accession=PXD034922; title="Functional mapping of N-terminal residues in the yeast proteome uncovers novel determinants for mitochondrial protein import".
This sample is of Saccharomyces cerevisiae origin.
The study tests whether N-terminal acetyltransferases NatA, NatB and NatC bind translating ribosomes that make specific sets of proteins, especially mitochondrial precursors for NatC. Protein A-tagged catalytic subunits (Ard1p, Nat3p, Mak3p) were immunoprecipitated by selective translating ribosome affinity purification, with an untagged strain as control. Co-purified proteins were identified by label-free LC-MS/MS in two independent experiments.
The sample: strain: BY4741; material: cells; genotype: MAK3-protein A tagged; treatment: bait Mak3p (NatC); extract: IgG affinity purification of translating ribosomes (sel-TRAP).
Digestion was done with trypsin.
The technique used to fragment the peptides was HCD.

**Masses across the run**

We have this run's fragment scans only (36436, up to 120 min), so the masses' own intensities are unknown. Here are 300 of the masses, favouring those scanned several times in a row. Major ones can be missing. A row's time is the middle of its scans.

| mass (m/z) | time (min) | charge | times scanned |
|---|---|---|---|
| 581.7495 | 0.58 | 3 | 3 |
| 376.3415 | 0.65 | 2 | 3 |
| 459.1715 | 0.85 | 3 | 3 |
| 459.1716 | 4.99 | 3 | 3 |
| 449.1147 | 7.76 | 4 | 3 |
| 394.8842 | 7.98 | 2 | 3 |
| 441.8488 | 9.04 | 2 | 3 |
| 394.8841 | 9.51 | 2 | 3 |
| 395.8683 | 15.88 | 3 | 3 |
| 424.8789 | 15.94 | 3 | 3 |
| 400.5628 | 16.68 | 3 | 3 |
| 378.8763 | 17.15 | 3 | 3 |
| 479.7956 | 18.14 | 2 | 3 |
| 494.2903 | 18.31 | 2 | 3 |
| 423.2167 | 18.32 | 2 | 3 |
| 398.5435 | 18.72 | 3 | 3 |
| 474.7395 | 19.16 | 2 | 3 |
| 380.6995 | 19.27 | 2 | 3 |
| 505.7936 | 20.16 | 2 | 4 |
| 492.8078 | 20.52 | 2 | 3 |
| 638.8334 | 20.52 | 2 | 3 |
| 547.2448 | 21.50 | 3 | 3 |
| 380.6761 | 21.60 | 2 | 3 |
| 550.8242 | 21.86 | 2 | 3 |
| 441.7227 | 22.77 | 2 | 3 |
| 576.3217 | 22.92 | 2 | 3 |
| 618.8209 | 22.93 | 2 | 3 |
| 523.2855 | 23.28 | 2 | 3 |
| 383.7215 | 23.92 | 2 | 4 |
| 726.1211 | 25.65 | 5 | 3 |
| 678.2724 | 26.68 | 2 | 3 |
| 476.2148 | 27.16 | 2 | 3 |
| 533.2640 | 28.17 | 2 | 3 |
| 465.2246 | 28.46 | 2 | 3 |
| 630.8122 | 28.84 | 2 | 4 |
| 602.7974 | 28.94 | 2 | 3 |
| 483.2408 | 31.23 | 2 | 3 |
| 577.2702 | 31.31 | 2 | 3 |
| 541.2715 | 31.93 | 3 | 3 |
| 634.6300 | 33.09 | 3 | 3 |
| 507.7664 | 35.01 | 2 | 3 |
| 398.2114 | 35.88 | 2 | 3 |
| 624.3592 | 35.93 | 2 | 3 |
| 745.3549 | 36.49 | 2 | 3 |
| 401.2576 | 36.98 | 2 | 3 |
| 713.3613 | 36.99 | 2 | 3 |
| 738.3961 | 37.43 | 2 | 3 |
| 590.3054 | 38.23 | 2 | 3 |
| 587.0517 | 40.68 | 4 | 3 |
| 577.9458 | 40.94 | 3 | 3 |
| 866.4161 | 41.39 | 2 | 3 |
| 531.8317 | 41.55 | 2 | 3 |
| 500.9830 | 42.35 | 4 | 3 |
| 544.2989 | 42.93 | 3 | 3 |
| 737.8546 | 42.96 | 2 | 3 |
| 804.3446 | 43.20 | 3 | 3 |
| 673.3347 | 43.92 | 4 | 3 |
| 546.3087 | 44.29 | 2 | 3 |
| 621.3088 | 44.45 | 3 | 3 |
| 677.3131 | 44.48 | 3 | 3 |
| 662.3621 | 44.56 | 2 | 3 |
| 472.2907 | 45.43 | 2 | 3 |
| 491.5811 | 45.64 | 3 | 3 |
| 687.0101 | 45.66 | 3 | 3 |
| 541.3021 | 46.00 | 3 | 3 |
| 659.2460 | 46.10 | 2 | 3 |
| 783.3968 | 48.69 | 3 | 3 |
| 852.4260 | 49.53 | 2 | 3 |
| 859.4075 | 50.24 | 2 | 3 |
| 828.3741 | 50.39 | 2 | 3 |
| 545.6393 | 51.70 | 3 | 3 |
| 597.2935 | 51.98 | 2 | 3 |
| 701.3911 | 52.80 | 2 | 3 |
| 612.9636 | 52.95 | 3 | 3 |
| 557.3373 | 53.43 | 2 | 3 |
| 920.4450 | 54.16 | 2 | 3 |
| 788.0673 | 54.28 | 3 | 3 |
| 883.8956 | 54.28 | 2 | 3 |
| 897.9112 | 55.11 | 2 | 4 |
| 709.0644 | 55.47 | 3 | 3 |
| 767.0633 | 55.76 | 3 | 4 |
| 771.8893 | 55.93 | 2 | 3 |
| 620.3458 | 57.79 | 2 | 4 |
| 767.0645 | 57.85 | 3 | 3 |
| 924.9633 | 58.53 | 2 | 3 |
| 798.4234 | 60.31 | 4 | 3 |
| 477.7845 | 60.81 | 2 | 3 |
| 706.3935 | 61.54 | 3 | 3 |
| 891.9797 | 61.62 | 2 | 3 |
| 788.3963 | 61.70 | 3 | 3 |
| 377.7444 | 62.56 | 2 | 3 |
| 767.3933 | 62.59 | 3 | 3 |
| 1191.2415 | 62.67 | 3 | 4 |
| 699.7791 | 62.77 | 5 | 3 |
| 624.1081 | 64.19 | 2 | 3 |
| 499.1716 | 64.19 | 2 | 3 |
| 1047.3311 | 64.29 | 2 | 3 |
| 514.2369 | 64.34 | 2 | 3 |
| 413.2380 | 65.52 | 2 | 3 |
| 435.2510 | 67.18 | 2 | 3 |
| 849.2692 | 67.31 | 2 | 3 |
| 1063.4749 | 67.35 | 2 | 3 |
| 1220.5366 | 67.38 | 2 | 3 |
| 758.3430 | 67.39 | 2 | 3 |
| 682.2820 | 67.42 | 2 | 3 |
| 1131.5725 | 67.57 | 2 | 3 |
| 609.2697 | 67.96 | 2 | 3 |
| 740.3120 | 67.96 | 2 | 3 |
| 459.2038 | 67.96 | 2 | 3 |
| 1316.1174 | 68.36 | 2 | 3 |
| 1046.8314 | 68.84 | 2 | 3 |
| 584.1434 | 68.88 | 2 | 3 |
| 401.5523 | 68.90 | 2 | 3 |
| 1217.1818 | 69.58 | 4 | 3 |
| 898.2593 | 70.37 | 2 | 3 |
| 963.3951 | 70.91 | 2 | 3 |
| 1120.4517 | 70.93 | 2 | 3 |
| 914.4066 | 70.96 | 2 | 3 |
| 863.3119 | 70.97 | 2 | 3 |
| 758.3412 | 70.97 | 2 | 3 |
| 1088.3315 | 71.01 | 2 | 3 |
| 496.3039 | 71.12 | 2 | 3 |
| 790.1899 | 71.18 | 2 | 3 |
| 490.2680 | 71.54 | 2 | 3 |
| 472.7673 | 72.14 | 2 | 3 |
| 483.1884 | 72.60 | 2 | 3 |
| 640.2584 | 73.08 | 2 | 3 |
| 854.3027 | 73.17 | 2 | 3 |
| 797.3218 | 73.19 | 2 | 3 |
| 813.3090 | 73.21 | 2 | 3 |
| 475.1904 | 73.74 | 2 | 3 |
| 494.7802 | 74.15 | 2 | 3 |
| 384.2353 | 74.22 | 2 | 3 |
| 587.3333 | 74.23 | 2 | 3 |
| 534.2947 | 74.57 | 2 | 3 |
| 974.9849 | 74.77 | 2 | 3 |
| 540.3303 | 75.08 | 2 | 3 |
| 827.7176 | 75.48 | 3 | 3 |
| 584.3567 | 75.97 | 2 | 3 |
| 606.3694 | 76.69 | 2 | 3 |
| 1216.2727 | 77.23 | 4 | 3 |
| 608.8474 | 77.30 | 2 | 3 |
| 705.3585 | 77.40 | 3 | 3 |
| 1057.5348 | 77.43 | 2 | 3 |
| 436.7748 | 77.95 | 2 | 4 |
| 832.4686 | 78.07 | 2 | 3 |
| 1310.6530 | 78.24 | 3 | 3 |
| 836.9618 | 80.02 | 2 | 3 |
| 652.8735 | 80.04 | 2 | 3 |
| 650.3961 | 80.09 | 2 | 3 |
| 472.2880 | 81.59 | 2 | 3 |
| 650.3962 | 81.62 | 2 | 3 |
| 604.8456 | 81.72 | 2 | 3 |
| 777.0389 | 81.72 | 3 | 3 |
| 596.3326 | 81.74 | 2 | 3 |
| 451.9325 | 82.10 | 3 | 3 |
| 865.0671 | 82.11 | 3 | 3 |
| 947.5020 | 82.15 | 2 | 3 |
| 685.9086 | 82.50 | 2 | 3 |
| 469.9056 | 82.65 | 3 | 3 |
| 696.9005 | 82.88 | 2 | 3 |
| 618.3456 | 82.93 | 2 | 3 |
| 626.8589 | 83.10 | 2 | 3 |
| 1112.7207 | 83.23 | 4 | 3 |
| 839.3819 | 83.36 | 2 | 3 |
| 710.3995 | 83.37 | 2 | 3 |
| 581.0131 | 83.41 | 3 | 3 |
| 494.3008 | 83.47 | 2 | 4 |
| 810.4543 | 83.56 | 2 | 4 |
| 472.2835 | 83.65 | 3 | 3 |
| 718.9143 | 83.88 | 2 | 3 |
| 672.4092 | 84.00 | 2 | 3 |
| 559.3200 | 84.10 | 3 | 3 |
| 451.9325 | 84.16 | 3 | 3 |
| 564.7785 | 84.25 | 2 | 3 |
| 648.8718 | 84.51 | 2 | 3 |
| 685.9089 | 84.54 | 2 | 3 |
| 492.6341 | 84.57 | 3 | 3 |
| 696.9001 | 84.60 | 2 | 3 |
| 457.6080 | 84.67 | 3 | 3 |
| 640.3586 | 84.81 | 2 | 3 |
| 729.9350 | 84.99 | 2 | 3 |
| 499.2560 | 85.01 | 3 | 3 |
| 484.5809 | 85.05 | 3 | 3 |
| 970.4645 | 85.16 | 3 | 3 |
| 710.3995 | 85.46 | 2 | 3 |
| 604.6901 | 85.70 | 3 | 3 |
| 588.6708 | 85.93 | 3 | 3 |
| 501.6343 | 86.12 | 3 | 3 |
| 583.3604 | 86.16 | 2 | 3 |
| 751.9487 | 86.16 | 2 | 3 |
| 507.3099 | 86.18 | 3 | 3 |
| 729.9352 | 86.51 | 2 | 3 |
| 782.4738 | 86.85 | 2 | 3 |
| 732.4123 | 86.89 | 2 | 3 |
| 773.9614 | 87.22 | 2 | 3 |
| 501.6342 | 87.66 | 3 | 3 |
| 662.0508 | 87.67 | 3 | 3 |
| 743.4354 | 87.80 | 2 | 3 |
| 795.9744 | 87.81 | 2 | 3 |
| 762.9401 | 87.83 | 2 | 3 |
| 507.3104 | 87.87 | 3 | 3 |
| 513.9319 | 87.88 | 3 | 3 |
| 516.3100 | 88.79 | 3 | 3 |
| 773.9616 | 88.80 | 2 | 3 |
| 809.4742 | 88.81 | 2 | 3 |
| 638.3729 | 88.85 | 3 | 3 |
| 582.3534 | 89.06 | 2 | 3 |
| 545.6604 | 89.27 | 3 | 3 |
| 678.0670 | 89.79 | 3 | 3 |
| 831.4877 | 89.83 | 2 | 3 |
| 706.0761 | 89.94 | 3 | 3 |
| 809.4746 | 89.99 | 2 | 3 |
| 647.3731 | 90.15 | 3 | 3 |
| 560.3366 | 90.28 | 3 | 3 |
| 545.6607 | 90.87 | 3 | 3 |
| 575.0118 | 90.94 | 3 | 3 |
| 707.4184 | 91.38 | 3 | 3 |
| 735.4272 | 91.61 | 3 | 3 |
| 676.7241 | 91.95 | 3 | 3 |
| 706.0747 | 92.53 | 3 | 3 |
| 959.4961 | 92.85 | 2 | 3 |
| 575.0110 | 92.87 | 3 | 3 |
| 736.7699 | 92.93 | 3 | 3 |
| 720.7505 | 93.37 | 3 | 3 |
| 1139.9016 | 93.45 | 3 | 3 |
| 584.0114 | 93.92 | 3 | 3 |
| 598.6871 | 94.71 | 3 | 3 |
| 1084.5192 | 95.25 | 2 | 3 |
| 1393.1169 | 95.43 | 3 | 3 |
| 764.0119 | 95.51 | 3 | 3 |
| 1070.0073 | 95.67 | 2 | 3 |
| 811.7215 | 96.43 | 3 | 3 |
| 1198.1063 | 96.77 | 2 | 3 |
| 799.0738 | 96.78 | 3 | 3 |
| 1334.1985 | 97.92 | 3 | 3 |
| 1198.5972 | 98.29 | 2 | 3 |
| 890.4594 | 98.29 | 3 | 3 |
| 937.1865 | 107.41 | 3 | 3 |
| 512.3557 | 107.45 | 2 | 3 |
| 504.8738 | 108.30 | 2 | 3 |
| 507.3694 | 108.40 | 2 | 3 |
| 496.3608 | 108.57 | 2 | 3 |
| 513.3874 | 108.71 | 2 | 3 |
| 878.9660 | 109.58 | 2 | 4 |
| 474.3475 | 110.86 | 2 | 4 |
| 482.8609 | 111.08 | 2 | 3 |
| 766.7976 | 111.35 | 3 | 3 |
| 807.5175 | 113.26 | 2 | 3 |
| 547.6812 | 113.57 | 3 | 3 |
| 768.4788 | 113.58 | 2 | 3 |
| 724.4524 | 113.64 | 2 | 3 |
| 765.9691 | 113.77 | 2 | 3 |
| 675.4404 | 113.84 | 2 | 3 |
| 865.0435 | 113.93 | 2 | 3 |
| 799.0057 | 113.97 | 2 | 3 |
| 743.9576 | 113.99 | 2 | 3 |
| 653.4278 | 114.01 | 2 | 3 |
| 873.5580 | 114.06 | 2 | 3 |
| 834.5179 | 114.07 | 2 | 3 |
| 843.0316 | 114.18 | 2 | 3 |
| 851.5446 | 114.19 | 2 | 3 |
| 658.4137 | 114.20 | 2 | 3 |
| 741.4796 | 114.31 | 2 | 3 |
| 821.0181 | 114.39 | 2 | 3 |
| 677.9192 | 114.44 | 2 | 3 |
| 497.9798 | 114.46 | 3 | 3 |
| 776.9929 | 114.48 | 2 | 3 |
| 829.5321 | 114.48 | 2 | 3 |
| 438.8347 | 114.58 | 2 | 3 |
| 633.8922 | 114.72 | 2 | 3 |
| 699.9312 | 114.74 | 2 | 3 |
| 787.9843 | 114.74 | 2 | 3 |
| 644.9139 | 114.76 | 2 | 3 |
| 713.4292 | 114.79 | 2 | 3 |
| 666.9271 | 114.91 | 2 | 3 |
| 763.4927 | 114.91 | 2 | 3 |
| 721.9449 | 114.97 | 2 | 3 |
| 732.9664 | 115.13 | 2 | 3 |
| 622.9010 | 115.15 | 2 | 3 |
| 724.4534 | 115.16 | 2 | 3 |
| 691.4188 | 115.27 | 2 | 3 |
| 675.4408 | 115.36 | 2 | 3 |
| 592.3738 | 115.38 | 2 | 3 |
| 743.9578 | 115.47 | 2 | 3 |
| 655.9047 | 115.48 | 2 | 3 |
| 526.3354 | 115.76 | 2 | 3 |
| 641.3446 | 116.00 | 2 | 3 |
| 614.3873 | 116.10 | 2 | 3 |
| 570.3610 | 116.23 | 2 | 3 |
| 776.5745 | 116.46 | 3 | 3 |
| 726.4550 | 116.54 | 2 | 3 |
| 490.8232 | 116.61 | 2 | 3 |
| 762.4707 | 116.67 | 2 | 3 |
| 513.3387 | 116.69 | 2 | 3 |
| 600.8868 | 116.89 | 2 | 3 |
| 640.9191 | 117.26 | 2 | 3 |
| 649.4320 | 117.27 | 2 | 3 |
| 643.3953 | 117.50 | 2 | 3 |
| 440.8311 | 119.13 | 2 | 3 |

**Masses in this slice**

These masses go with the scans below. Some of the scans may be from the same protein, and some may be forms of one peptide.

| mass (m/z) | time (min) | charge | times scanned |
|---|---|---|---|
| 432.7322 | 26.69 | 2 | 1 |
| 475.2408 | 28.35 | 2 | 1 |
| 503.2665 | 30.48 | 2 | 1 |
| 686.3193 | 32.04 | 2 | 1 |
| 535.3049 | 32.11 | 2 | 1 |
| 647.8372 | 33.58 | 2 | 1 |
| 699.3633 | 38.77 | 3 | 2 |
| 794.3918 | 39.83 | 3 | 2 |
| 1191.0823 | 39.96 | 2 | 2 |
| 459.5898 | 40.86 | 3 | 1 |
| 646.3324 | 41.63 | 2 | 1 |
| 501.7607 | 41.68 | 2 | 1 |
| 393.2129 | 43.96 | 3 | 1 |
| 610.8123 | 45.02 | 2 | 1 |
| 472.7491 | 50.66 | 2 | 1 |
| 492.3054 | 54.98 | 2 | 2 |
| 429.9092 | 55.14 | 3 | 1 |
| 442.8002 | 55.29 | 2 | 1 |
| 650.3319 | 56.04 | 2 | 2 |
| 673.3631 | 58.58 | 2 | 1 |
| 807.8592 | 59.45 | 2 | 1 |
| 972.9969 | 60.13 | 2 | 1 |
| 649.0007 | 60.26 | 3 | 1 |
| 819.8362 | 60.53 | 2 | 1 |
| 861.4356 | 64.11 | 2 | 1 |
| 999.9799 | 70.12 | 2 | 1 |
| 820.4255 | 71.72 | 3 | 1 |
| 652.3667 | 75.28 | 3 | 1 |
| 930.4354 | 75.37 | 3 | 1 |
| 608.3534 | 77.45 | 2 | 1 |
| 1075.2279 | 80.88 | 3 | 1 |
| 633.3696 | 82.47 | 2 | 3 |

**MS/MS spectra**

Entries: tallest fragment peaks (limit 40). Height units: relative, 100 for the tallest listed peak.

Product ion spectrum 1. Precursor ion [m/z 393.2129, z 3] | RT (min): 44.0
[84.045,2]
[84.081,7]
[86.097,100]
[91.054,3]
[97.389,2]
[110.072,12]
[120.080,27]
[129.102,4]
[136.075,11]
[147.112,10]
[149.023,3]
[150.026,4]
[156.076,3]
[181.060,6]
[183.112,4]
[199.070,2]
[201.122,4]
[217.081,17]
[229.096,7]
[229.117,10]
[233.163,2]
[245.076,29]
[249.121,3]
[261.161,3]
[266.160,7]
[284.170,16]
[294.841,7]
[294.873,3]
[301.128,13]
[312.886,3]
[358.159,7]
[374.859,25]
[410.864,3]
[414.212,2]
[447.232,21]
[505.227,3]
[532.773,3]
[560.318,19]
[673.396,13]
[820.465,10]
Ranking:
1. LDEFLIYHK	0.99
From: Small ribosomal subunit protein mS27 (MRP13, P12686)
Peak labels:
147.11: y1
284.17: y2
447.23: y3
560.32: y4
673.40: y5
820.47: y6
532.77: y8^2
229.12: b2
358.16: b3
505.23: b4
129.10: y1-H2O
266.16: y2-H2O
201.12: a2
217.08: DE-CO internal
233.16: FL-CO internal
245.08: DE internal
261.16: FL internal
301.13: YH internal
414.21: IYH internal
84.05: imm(E-H2O)
84.08: imm(K-NH3)
86.10: imm(L/I)
110.07: imm(H)
120.08: imm(F)
136.08: imm(Y)

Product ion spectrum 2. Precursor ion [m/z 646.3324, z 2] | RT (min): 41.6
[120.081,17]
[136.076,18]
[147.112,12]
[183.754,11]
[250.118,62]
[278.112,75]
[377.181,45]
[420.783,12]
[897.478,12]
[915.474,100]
Ranking:
1. NYVPSVENLEK	0.90
From: Protein CAF130 (CAF130, P53280)
Peak labels:
147.11: y1
915.47: y8
278.11: b2
377.18: b3
897.48: y8-H2O
250.12: a2
136.08: imm(Y)

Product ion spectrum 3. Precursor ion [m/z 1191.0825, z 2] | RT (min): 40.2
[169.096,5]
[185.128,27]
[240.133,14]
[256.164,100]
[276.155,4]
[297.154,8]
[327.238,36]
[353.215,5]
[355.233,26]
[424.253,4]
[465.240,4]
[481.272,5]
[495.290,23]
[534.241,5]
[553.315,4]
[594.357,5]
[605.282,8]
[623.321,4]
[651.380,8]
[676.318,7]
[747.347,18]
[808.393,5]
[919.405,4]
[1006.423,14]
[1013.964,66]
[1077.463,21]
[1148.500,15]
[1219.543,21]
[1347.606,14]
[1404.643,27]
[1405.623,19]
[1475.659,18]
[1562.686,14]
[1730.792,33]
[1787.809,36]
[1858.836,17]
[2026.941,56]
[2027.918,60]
Ranking:
1. LAAVPAAGPASAGGAAAASGDAAAEEEK	0.99
From: Large ribosomal subunit protein P2A (RPP2A, P05319)
Peak labels:
276.16: y2
534.24: y4
605.28: y5
676.32: y6
747.35: y7
919.41: y9
1006.42: y10
1077.46: y11
1148.50: y12
1219.54: y13
1347.61: y15
1404.64: y16
1475.66: y17
1562.69: y18
1730.79: y20
1787.81: y21
1858.84: y22
2026.94: y24
1013.96: y24^2
185.13: b2
256.16: b3
355.23: b4
594.36: b7
651.38: b8
327.24: a4
169.10: PA internal
240.13: PAA internal
297.15: PAAG internal

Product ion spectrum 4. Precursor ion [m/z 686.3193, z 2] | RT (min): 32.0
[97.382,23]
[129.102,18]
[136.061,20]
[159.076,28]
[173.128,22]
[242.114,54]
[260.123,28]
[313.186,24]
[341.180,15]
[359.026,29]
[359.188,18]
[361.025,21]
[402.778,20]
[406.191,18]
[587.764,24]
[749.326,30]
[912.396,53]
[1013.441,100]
Ranking:
1. TGTVTYDIDDSGK	0.99
From: Pre-mRNA-processing factor 19 (PRP19, P32523)
Peak labels:
406.19: y4
749.33: y7
912.40: y8
1013.44: y9
159.08: b2
260.12: b3
359.19: b4
129.10: y1-H2O
242.11: b3-H2O
341.18: b4-H2O

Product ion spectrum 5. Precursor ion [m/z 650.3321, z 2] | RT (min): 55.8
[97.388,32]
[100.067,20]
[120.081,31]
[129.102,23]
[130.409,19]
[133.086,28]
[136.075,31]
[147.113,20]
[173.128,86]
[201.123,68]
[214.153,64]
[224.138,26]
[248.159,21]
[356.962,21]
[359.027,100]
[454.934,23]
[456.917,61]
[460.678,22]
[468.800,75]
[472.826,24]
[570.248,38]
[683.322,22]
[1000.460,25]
Ranking: unidentified

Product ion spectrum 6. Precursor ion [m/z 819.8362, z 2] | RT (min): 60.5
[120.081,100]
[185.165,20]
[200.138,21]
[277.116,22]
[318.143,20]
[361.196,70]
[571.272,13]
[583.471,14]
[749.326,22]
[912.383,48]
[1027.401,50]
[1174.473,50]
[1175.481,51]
Ranking:
1. STFEFDYSGEDWR	0.90
From: Protein CAF130 (CAF130, P53280)
Peak labels:
361.20: y2
749.33: y6
912.38: y7
1027.40: y8
1174.47: y9
318.14: b3-H2O
277.12: FE internal
120.08: imm(F)
1175.48: y9+i

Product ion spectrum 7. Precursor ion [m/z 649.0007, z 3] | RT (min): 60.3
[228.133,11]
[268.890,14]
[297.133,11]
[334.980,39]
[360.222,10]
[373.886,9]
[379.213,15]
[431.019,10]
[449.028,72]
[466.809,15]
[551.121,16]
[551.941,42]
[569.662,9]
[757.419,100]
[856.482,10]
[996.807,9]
Ranking:
1. INPDNFSMGIVPNSVVNK	0.60
From: mRNA-decapping enzyme subunit 1 (DCP1, Q12517), if the peptide is right
Peak labels:
360.22: y3
757.42: y7
379.21: y7^2
856.48: y8
228.13: b2

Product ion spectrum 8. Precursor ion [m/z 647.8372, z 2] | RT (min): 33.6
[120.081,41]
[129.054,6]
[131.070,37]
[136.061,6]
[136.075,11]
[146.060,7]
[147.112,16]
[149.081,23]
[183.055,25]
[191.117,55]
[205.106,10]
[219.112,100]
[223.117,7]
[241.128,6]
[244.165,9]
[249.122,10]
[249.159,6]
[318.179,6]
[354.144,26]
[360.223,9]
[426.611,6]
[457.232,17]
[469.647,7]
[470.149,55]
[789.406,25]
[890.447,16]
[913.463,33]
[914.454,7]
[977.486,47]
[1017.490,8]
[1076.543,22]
Ranking:
1. AFVSTGDGTVNVK	0.99
From: Mitochondrial escape protein 2 (YME2, P32843)
Peak labels:
147.11: y1
360.22: y3
789.41: y8
890.45: y9
977.49: y10
1076.54: y11
219.11: b2
318.18: b3
191.12: a2
120.08: imm(F)

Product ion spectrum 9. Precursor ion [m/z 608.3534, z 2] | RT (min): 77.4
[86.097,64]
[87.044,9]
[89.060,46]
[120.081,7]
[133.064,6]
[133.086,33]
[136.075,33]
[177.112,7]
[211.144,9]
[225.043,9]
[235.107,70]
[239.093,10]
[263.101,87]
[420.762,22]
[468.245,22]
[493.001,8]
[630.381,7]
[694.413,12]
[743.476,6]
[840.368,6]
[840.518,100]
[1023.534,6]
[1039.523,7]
Ranking:
1. DFIPLQELLK	0.90
From: Protein CAF130 (CAF130, P53280)
Peak labels:
630.38: y5
840.52: y7
420.76: y7^2
263.10: b2
235.11: a2
211.14: IP internal
468.25: PLQE internal
694.41: PLQELL internal
86.10: imm(L/I)
120.08: imm(F)

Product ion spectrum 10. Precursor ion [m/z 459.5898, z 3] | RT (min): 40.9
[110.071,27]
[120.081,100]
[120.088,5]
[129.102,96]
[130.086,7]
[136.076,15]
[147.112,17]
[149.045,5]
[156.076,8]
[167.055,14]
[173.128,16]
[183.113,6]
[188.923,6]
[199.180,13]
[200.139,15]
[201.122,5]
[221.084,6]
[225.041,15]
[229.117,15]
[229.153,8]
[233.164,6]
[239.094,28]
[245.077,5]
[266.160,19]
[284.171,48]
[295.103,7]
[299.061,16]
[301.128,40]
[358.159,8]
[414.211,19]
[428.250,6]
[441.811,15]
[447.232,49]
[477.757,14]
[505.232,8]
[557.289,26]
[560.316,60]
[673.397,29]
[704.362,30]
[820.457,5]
Compared with scan 1, the neutral mass is about 199.13 Da heavier. Shared peaks include that scan's y1, y2, y3, y4, y5 and y6. Moved by the same mass: that scan's b2 to 428.25 (b4 here), b3 to 557.29 (b5 here), b4 to 704.36 (b6 here).
Ranking:
1. AKLDEFLIYHK	0.99
From: Small ribosomal subunit protein mS27 (MRP13, P12686)
Peak labels:
147.11: y1
284.17: y2
447.23: y3
560.32: y4
673.40: y5
820.46: y6
200.14: b2
428.25: b4
557.29: b5
704.36: b6
129.10: y1-H2O
130.09: y1-NH3
266.16: y2-H2O
183.11: b2-NH3
201.12: LD-CO internal
229.12: LD internal
245.08: DE internal
301.13: YH internal
358.16: LDE internal
414.21: IYH internal
110.07: imm(H)
120.08: imm(F)
136.08: imm(Y)

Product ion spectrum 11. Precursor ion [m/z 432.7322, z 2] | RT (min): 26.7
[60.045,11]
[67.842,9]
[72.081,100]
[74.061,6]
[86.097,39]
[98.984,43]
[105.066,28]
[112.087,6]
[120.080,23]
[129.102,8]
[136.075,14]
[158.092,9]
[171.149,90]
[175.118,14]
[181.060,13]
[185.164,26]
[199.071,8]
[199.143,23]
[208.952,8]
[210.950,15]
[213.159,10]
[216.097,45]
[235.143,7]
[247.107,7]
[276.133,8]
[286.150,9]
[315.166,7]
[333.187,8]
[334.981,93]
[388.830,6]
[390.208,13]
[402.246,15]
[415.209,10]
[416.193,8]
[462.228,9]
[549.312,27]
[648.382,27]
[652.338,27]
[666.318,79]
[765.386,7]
Ranking:
1. VVGFETGR	0.99
From: Mitochondrial escape protein 2 (YME2, P32843)
Peak labels:
175.12: y1
333.19: y3
462.23: y4
666.32: y6
765.39: y7
199.14: b2
158.09: y1-NH3
171.15: a2
72.08: imm(V)
74.06: imm(T)
112.09: imm(R-NH3)
120.08: imm(F)

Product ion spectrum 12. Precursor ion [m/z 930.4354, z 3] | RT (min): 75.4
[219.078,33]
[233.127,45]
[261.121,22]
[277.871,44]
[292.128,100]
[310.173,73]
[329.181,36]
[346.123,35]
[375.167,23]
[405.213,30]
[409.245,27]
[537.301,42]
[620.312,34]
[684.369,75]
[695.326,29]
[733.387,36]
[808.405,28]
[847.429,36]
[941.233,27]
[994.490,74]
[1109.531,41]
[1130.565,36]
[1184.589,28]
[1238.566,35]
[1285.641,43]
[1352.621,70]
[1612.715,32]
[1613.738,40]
Ranking:
1. YQLSQIVTEDPYNEDFYFQVYK	0.99
From: Deadenylation-dependent mRNA-decapping factor PAT1 (PAT1, P25644)
Peak labels:
310.17: y2
409.25: y3
537.30: y4
684.37: y5
847.43: y6
994.49: y7
1109.53: y8
1238.57: y9
1352.62: y10
1612.72: y12
292.13: b2
405.21: b3
620.31: b5
733.39: b6
233.13: PY-CO internal
261.12: PY internal
329.18: QLS internal
346.12: TED internal
375.17: PYN internal

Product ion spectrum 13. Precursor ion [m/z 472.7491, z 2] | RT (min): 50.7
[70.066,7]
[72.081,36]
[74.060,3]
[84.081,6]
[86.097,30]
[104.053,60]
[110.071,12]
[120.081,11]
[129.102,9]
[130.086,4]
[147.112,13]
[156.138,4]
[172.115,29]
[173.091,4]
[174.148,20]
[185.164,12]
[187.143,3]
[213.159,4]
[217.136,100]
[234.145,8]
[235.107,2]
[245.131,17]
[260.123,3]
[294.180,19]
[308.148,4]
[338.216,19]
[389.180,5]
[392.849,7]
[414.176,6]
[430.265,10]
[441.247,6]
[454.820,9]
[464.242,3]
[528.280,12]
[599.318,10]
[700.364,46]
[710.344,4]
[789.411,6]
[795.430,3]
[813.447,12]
Ranking:
1. MLTASFFK	0.99
From: Small ribosomal subunit protein mS27 (MRP13, P12686)
Peak labels:
147.11: y1
294.18: y2
441.25: y3
528.28: y4
599.32: y5
700.36: y6
813.45: y7
245.13: b2
129.10: y1-H2O
130.09: y1-NH3
795.43: y7-H2O
217.14: a2
173.09: TA internal
235.11: SF internal
260.12: TAS internal
74.06: imm(T)
84.08: imm(K-NH3)
86.10: imm(L/I)
104.05: imm(M)
120.08: imm(F)

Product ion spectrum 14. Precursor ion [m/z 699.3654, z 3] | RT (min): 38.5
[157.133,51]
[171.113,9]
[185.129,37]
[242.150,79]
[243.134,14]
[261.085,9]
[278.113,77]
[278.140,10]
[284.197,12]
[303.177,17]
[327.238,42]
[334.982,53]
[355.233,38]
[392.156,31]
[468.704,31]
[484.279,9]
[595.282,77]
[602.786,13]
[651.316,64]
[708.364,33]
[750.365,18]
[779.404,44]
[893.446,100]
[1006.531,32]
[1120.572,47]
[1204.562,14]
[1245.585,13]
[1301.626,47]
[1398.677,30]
Ranking:
1. ALGLLETPPPQESTEKEEK	0.90
From: Small ribosomal subunit protein mS27 (MRP13, P12686)
Peak labels:
1204.56: y10
602.79: y10^2
1301.63: y11
651.32: y11^2
1398.68: y12
750.37: y13^2
185.13: b2
242.15: b3
355.23: b4
157.13: a2
327.24: a4
284.20: LGL internal

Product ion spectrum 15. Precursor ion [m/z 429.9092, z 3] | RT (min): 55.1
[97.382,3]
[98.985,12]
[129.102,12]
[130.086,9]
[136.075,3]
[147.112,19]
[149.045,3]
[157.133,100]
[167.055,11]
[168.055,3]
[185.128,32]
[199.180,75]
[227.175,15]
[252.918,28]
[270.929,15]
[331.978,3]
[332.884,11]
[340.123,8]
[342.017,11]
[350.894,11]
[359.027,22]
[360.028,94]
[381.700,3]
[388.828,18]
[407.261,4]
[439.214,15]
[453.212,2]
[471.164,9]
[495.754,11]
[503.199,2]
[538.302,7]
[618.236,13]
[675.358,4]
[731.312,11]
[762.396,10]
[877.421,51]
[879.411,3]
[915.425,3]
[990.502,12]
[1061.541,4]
Ranking:
1. ILAERMIADGAK	0.90
From: Porphobilinogen deaminase (HEM3, P28789)
Peak labels:
147.11: y1
990.50: y9
495.75: y9^2
1061.54: y10
227.18: b2
129.10: y1-H2O
130.09: y1-NH3
199.18: a2

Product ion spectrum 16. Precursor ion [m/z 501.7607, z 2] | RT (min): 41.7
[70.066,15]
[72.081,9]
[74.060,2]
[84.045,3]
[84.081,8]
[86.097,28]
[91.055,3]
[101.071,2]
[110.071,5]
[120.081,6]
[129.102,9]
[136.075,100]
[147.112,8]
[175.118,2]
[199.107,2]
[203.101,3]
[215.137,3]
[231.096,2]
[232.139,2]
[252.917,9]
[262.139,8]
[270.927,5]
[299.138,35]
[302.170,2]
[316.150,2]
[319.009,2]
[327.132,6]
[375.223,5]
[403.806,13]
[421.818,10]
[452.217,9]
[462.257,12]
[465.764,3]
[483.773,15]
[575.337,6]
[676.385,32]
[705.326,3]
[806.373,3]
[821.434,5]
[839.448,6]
Ranking:
1. YYTLSLDK	0.99
From: Cargo-transport protein YPP1 (YPP1, P46951)
Peak labels:
147.11: y1
262.14: y2
375.22: y3
462.26: y4
575.34: y5
676.39: y6
839.45: y7
327.13: b2
129.10: y1-H2O
821.43: y7-H2O
299.14: a2
215.14: TL internal
302.17: TLS internal
316.15: SLD internal
74.06: imm(T)
84.08: imm(K-NH3)
86.10: imm(L/I)
136.08: imm(Y)

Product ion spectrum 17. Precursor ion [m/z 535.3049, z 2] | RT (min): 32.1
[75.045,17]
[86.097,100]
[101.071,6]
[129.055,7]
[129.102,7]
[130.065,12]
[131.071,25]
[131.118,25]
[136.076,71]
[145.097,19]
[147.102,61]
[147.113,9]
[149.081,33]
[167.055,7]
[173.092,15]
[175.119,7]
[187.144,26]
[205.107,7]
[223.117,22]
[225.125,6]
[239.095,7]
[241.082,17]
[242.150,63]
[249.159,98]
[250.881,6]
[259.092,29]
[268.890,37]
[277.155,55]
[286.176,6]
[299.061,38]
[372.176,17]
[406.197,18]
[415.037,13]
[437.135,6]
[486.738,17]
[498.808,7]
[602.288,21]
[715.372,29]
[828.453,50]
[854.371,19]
Ranking:
1. LQIIENSPR	0.99
From: Serine/threonine-protein kinase VPS15 (VPS15, P22219)
Peak labels:
175.12: y1
602.29: y5
715.37: y6
828.45: y7
242.15: b2
225.13: b2-NH3
86.10: imm(L/I)
101.07: imm(Q)

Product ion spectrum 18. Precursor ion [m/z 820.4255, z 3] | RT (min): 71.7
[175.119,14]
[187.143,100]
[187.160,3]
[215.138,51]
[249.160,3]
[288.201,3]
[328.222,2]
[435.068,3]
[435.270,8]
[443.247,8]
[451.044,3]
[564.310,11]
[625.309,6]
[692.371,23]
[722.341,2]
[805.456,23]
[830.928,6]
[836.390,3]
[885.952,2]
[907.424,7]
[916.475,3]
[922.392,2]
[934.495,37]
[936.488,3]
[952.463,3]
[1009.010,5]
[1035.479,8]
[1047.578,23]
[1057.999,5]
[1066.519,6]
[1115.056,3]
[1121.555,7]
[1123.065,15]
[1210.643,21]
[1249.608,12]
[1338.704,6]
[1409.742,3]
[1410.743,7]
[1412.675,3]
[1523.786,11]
Ranking:
1. TLLDIDQHNAQYLELQEFIR	0.99
From: Small ribosomal subunit protein mS27 (MRP13, P12686)
Peak labels:
175.12: y1
288.20: y2
435.27: y3
564.31: y4
692.37: y5
805.46: y6
934.50: y7
1047.58: y8
1210.64: y9
1338.70: y10
1409.74: y11
1523.79: y12
830.93: y13^2
952.46: y15^2
1009.01: y16^2
1066.52: y17^2
1123.07: y18^2
215.14: b2
328.22: b3
443.25: b4
936.49: b8
1121.56: b10
1249.61: b11
625.31: b11^2
1412.68: b12
916.48: y7-H2O
885.95: y14-H2O^2
1058.00: y17-NH3^2
187.14: a2

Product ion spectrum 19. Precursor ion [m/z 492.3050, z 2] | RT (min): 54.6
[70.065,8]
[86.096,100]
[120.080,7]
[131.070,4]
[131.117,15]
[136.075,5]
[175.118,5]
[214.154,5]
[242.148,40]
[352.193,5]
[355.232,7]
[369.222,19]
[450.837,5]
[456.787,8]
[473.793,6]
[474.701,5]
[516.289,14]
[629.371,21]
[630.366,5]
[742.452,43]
Ranking:
1. IQLIFPPR	0.99
From: Deadenylation-dependent mRNA-decapping factor PAT1 (PAT1, P25644)
Peak labels:
175.12: y1
369.22: y3
516.29: y4
629.37: y5
742.45: y6
242.15: b2
355.23: b3
352.19: y3-NH3
214.15: a2
70.07: imm(P)
86.10: imm(L/I)
120.08: imm(F)

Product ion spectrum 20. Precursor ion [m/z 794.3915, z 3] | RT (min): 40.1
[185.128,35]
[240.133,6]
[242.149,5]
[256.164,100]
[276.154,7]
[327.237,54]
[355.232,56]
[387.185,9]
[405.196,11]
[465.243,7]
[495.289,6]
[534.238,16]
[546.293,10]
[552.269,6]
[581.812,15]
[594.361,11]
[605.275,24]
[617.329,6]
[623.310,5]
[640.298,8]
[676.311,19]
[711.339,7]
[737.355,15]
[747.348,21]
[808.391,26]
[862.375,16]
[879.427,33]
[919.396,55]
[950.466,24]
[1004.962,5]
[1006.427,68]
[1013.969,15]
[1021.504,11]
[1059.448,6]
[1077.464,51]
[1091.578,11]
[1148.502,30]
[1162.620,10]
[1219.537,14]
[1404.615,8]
The same neutral mass as scan 3, at another charge and at about the same time. Shared peaks include scan 3's y7, y9, y10, y11, y12, y13, y16 and y24^2.
Ranking:
1. LAAVPAAGPASAGGAAAASGDAAAEEEK	0.99
From: Large ribosomal subunit protein P2A (RPP2A, P05319)
Peak labels:
276.15: y2
405.20: y3
534.24: y4
605.28: y5
676.31: y6
747.35: y7
862.38: y8
919.40: y9
1006.43: y10
1077.46: y11
1148.50: y12
1219.54: y13
1404.62: y16
1013.97: y24^2
185.13: b2
256.16: b3
355.23: b4
594.36: b7
1091.58: b14
1162.62: b15
387.19: y3-H2O
1059.45: y11-H2O
1004.96: y24-H2O^2
327.24: a4
240.13: PAA internal
242.15: AAV internal
465.24: PAAGPA internal

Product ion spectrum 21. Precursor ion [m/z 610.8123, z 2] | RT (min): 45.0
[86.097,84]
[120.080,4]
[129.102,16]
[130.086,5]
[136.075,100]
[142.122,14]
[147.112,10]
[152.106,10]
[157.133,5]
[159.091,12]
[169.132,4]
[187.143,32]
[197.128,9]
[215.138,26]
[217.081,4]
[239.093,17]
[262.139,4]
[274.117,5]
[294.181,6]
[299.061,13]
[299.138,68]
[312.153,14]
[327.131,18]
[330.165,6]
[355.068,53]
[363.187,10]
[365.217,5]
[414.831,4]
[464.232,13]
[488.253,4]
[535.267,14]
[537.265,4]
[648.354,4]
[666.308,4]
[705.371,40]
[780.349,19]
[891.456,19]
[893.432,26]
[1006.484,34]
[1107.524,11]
Ranking:
1. LTDWGLATTDK	0.99
From: Serine/threonine-protein kinase KSP1 (KSP1, P38691)
Peak labels:
147.11: y1
262.14: y2
363.19: y3
464.23: y4
535.27: y5
648.35: y6
705.37: y7
891.46: y8
1006.48: y9
1107.52: y10
215.14: b2
330.17: b3
129.10: y1-H2O
130.09: y1-NH3
197.13: b2-H2O
312.15: b3-H2O
187.14: a2
217.08: TD internal
86.10: imm(L/I)
159.09: imm(W)

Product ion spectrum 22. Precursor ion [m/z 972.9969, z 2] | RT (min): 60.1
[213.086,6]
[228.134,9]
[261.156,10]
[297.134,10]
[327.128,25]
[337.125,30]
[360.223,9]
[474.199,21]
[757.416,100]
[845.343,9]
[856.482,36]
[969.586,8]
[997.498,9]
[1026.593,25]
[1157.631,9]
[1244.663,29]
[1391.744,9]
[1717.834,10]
Ranking:
1. INPDNFSMGIVPNSVVNK	0.99
From: mRNA-decapping enzyme subunit 1 (DCP1, Q12517)
Peak labels:
261.16: y2
360.22: y3
757.42: y7
856.48: y8
1026.59: y10
1157.63: y11
1244.66: y12
1391.74: y13
1717.83: y16
228.13: b2
213.09: PD internal
327.13: NPD internal
474.20: PDNF internal

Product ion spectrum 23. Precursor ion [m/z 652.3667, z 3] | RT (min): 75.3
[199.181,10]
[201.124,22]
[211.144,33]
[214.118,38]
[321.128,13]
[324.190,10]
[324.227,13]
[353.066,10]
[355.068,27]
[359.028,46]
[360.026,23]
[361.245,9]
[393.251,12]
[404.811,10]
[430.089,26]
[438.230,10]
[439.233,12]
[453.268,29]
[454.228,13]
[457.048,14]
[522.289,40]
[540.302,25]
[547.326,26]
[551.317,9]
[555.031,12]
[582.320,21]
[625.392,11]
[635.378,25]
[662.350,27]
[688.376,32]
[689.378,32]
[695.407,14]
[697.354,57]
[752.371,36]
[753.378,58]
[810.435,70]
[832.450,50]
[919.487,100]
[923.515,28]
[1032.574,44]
Ranking:
1. DIKPENILISGIDWTIK	0.99
From: Serine/threonine-protein kinase KSP1 (KSP1, P38691)
Peak labels:
361.25: y3
547.33: y4
662.35: y5
832.45: y7
919.49: y8
1032.57: y9
697.35: b6
810.44: b7
923.52: b8
582.32: b11-NH3^2
201.12: a2
454.23: PENI internal

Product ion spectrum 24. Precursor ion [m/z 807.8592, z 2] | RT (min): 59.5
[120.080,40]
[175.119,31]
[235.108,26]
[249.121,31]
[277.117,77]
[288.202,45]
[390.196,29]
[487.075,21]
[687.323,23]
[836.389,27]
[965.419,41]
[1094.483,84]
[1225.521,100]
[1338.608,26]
Ranking:
1. EFLMEEMNSTDLR	0.99
From: Serine/threonine-protein kinase VPS15 (VPS15, P22219)
Peak labels:
175.12: y1
288.20: y2
836.39: y7
965.42: y8
1094.48: y9
1225.52: y10
1338.61: y11
277.12: b2
390.20: b3
249.12: a2
120.08: imm(F)

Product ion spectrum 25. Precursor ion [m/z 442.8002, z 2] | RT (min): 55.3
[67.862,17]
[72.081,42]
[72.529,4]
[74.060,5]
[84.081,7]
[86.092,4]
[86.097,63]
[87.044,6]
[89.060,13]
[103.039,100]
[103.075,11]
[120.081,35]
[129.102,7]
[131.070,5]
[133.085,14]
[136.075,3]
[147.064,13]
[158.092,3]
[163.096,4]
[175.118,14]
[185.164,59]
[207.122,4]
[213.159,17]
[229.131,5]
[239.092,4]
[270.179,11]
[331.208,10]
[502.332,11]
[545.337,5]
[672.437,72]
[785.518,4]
Ranking:
1. VLGLTILR	0.98
From: Small nuclear ribonucleoprotein-associated protein B (SMB1, P40018)
Peak labels:
175.12: y1
502.33: y4
672.44: y6
785.52: y7
213.16: b2
270.18: b3
158.09: y1-NH3
185.16: a2
72.08: imm(V)
74.06: imm(T)
86.10: imm(L/I)

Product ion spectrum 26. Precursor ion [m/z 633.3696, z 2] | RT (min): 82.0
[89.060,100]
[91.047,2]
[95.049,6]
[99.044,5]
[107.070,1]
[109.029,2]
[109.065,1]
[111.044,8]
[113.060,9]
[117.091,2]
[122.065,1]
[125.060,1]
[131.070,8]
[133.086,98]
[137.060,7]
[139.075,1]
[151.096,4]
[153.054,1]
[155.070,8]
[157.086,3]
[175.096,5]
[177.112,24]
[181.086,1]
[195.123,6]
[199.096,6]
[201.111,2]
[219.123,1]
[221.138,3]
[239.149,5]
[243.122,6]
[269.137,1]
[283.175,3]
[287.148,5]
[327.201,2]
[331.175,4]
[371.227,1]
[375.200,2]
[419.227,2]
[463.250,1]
Ranking: no confident match

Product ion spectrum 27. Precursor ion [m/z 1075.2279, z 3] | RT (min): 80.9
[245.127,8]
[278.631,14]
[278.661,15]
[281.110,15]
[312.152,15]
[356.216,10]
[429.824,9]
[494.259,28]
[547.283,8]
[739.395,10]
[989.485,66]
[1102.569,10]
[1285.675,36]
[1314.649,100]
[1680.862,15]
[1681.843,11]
Ranking:
1. QIGFTPELTGLQPVDISLPDIPNSSSGAELK	0.60
From: Small ribosomal subunit protein mS27 (MRP13, P12686), if the peptide is right
Peak labels:
989.49: y10
1102.57: y11
1314.65: y13
547.28: b5
1285.68: b12
312.15: PVD internal

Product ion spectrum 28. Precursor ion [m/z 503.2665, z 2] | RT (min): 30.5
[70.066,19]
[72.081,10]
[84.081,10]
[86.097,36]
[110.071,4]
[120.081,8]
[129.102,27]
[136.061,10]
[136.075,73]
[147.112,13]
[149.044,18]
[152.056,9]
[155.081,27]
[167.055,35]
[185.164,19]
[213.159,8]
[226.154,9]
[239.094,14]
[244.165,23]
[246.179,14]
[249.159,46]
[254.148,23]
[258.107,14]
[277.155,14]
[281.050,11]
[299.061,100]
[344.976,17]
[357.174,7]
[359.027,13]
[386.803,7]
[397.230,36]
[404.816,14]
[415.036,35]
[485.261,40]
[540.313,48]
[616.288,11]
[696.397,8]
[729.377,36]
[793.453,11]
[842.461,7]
Ranking:
1. YLLENEPK	0.99
From: mRNA-decapping enzyme subunit 1 (DCP1, Q12517)
Peak labels:
147.11: y1
244.17: y2
616.29: y5
729.38: y6
842.46: y7
277.16: b2
129.10: y1-H2O
226.15: y2-H2O
249.16: a2
357.17: LEN internal
70.07: imm(P)
84.08: imm(K-NH3)
86.10: imm(L/I)
136.08: imm(Y)

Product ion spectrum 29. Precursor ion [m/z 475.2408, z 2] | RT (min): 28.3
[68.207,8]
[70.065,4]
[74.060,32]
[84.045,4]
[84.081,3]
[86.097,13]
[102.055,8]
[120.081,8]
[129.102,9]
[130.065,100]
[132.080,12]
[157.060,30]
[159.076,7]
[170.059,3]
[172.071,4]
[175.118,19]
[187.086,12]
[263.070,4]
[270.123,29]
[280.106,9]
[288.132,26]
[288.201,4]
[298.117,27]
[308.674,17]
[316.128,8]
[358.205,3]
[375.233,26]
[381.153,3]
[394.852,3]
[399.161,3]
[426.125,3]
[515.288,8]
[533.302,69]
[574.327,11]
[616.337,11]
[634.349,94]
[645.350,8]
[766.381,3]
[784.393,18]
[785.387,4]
Ranking:
1. EWTGTSIR	0.99
From: Small ribosomal subunit protein mS27 (MRP13, P12686)
Peak labels:
175.12: y1
288.20: y2
375.23: y3
533.30: y5
634.35: y6
316.13: b2
358.21: y3-NH3
515.29: y5-H2O
616.34: y6-H2O
308.67: y6-H2O^2
298.12: b2-H2O
399.16: b3-H2O
102.06: a1
288.13: a2
159.08: TG internal
74.06: imm(T)
84.05: imm(E-H2O)
86.10: imm(L/I)

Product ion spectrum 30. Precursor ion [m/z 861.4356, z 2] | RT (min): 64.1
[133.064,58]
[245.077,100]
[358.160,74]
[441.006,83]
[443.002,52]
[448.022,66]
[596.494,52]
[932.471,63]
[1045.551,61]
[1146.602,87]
Ranking:
1. DEIFATINEAETLQK	0.90
From: Deadenylation-dependent mRNA-decapping factor PAT1 (PAT1, P25644)
Peak labels:
932.47: y8
1045.55: y9
1146.60: y10
245.08: b2
358.16: b3

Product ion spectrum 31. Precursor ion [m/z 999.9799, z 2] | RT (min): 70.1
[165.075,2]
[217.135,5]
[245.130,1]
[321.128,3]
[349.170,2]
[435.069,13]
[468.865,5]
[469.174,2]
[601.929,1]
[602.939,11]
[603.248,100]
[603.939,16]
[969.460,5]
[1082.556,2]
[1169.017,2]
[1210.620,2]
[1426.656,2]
Ranking:
1. MIEQASEQITQMFLSDK	0.90
From: Mitochondrial escape protein 2 (YME2, P32843)
Peak labels:
349.17: y3
969.46: y8
1082.56: y9
1210.62: y10
245.13: b2
217.14: a2

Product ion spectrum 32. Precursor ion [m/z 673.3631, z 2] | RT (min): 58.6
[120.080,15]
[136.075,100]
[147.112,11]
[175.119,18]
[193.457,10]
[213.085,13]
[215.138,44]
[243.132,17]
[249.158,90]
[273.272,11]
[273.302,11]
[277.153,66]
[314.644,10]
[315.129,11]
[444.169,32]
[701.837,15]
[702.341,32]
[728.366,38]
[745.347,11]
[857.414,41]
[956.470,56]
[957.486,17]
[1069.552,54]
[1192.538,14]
Ranking:
1. YLIVENLYYR	0.99
From: Cargo-transport protein YPP1 (YPP1, P46951)
Peak labels:
175.12: y1
728.37: y5
857.41: y6
956.47: y7
1069.55: y8
277.15: b2
249.16: a2
136.08: imm(Y)

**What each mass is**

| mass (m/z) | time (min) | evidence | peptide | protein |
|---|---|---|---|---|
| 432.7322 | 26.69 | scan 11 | VVGFETGR | YME2 |
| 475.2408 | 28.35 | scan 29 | EWTGTSIR | MRP13 |
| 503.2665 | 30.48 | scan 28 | YLLENEPK | DCP1 |
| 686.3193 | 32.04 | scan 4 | TGTVTYDIDDSGK | PRP19 |
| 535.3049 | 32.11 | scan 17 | LQIIENSPR | VPS15 |
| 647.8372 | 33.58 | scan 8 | AFVSTGDGTVNVK | YME2 |
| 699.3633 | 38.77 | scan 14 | ALGLLETPPPQESTEKEEK | MRP13 |
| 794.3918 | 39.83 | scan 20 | LAAVPAAGPASAGGAAAASGDAAAEEEK | RPP2A |
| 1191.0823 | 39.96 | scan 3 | LAAVPAAGPASAGGAAAASGDAAAEEEK | RPP2A |
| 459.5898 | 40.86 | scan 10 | AKLDEFLIYHK | MRP13 |
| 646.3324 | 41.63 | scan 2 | NYVPSVENLEK | CAF130 |
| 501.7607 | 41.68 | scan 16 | YYTLSLDK | YPP1 |
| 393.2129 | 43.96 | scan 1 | LDEFLIYHK | MRP13 |
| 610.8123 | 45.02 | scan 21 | LTDWGLATTDK | KSP1 |
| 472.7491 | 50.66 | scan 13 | MLTASFFK | MRP13 |
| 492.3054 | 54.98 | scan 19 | IQLIFPPR | PAT1 |
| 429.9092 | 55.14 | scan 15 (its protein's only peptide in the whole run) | ILAERMIADGAK | HEM3 (rests on one peptide) |
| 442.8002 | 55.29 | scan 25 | VLGLTILR | SMB1 |
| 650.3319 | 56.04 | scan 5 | unlabelled | - |
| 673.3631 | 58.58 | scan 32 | YLIVENLYYR | YPP1 |
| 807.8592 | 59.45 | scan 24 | EFLMEEMNSTDLR | VPS15 |
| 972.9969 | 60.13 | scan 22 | INPDNFSMGIVPNSVVNK | DCP1 |
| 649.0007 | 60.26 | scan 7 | INPDNFSMGIVPNSVVNK (uncertain) | DCP1, if the peptide is right |
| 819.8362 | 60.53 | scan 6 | STFEFDYSGEDWR | CAF130 |
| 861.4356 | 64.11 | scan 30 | DEIFATINEAETLQK | PAT1 |
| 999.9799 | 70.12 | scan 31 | MIEQASEQITQMFLSDK | YME2 |
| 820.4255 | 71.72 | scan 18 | TLLDIDQHNAQYLELQEFIR | MRP13 |
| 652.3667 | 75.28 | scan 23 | DIKPENILISGIDWTIK | KSP1 |
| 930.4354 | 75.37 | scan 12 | YQLSQIVTEDPYNEDFYFQVYK | PAT1 |
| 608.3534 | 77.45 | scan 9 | DFIPLQELLK | CAF130 |
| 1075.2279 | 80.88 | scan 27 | QIGFTPELTGLQPVDISLPDIPNSSSGAELK (uncertain) | MRP13, if the peptide is right |
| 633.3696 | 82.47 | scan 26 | unlabelled | - |

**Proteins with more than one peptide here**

- Scans 1, 10, 13, 14, 18 and 29: 6 peptides of Small ribosomal subunit protein mS27 (MRP13, P12686). These scans cover residues 46-56, 122-129, 145-152, 283-302 and 321-339 of its 339 residues. Scan 27 may belong here too.
- Scans 2, 6 and 9: 3 peptides of Protein CAF130 (CAF130, P53280). These scans cover residues 30-39, 42-52 and 696-708 of its 1122 residues.
- Scans 8, 11 and 31: 3 peptides of Mitochondrial escape protein 2 (YME2, P32843). These scans cover residues 492-504, 683-699 and 793-800 of its 850 residues.
- Scans 12, 19 and 30: 3 peptides of Deadenylation-dependent mRNA-decapping factor PAT1 (PAT1, P25644). These scans cover residues 290-311, 677-684 and 729-743 of its 796 residues.
- Scans 16 and 32: 2 peptides of Cargo-transport protein YPP1 (YPP1, P46951). These scans cover residues 145-154 and 727-734 of its 817 residues.
- Scans 17 and 24: 2 peptides of Serine/threonine-protein kinase VPS15 (VPS15, P22219). These scans cover residues 259-271 and 1222-1230 of its 1454 residues.
- Scans 21 and 23: 2 peptides of Serine/threonine-protein kinase KSP1 (KSP1, P38691). These scans cover residues 207-234 of its 1029 residues.
- Scans 22 and 28: 2 peptides of mRNA-decapping enzyme subunit 1 (DCP1, Q12517). These scans cover residues 148-165 and 220-227 of its 231 residues. Scan 7 may belong here too.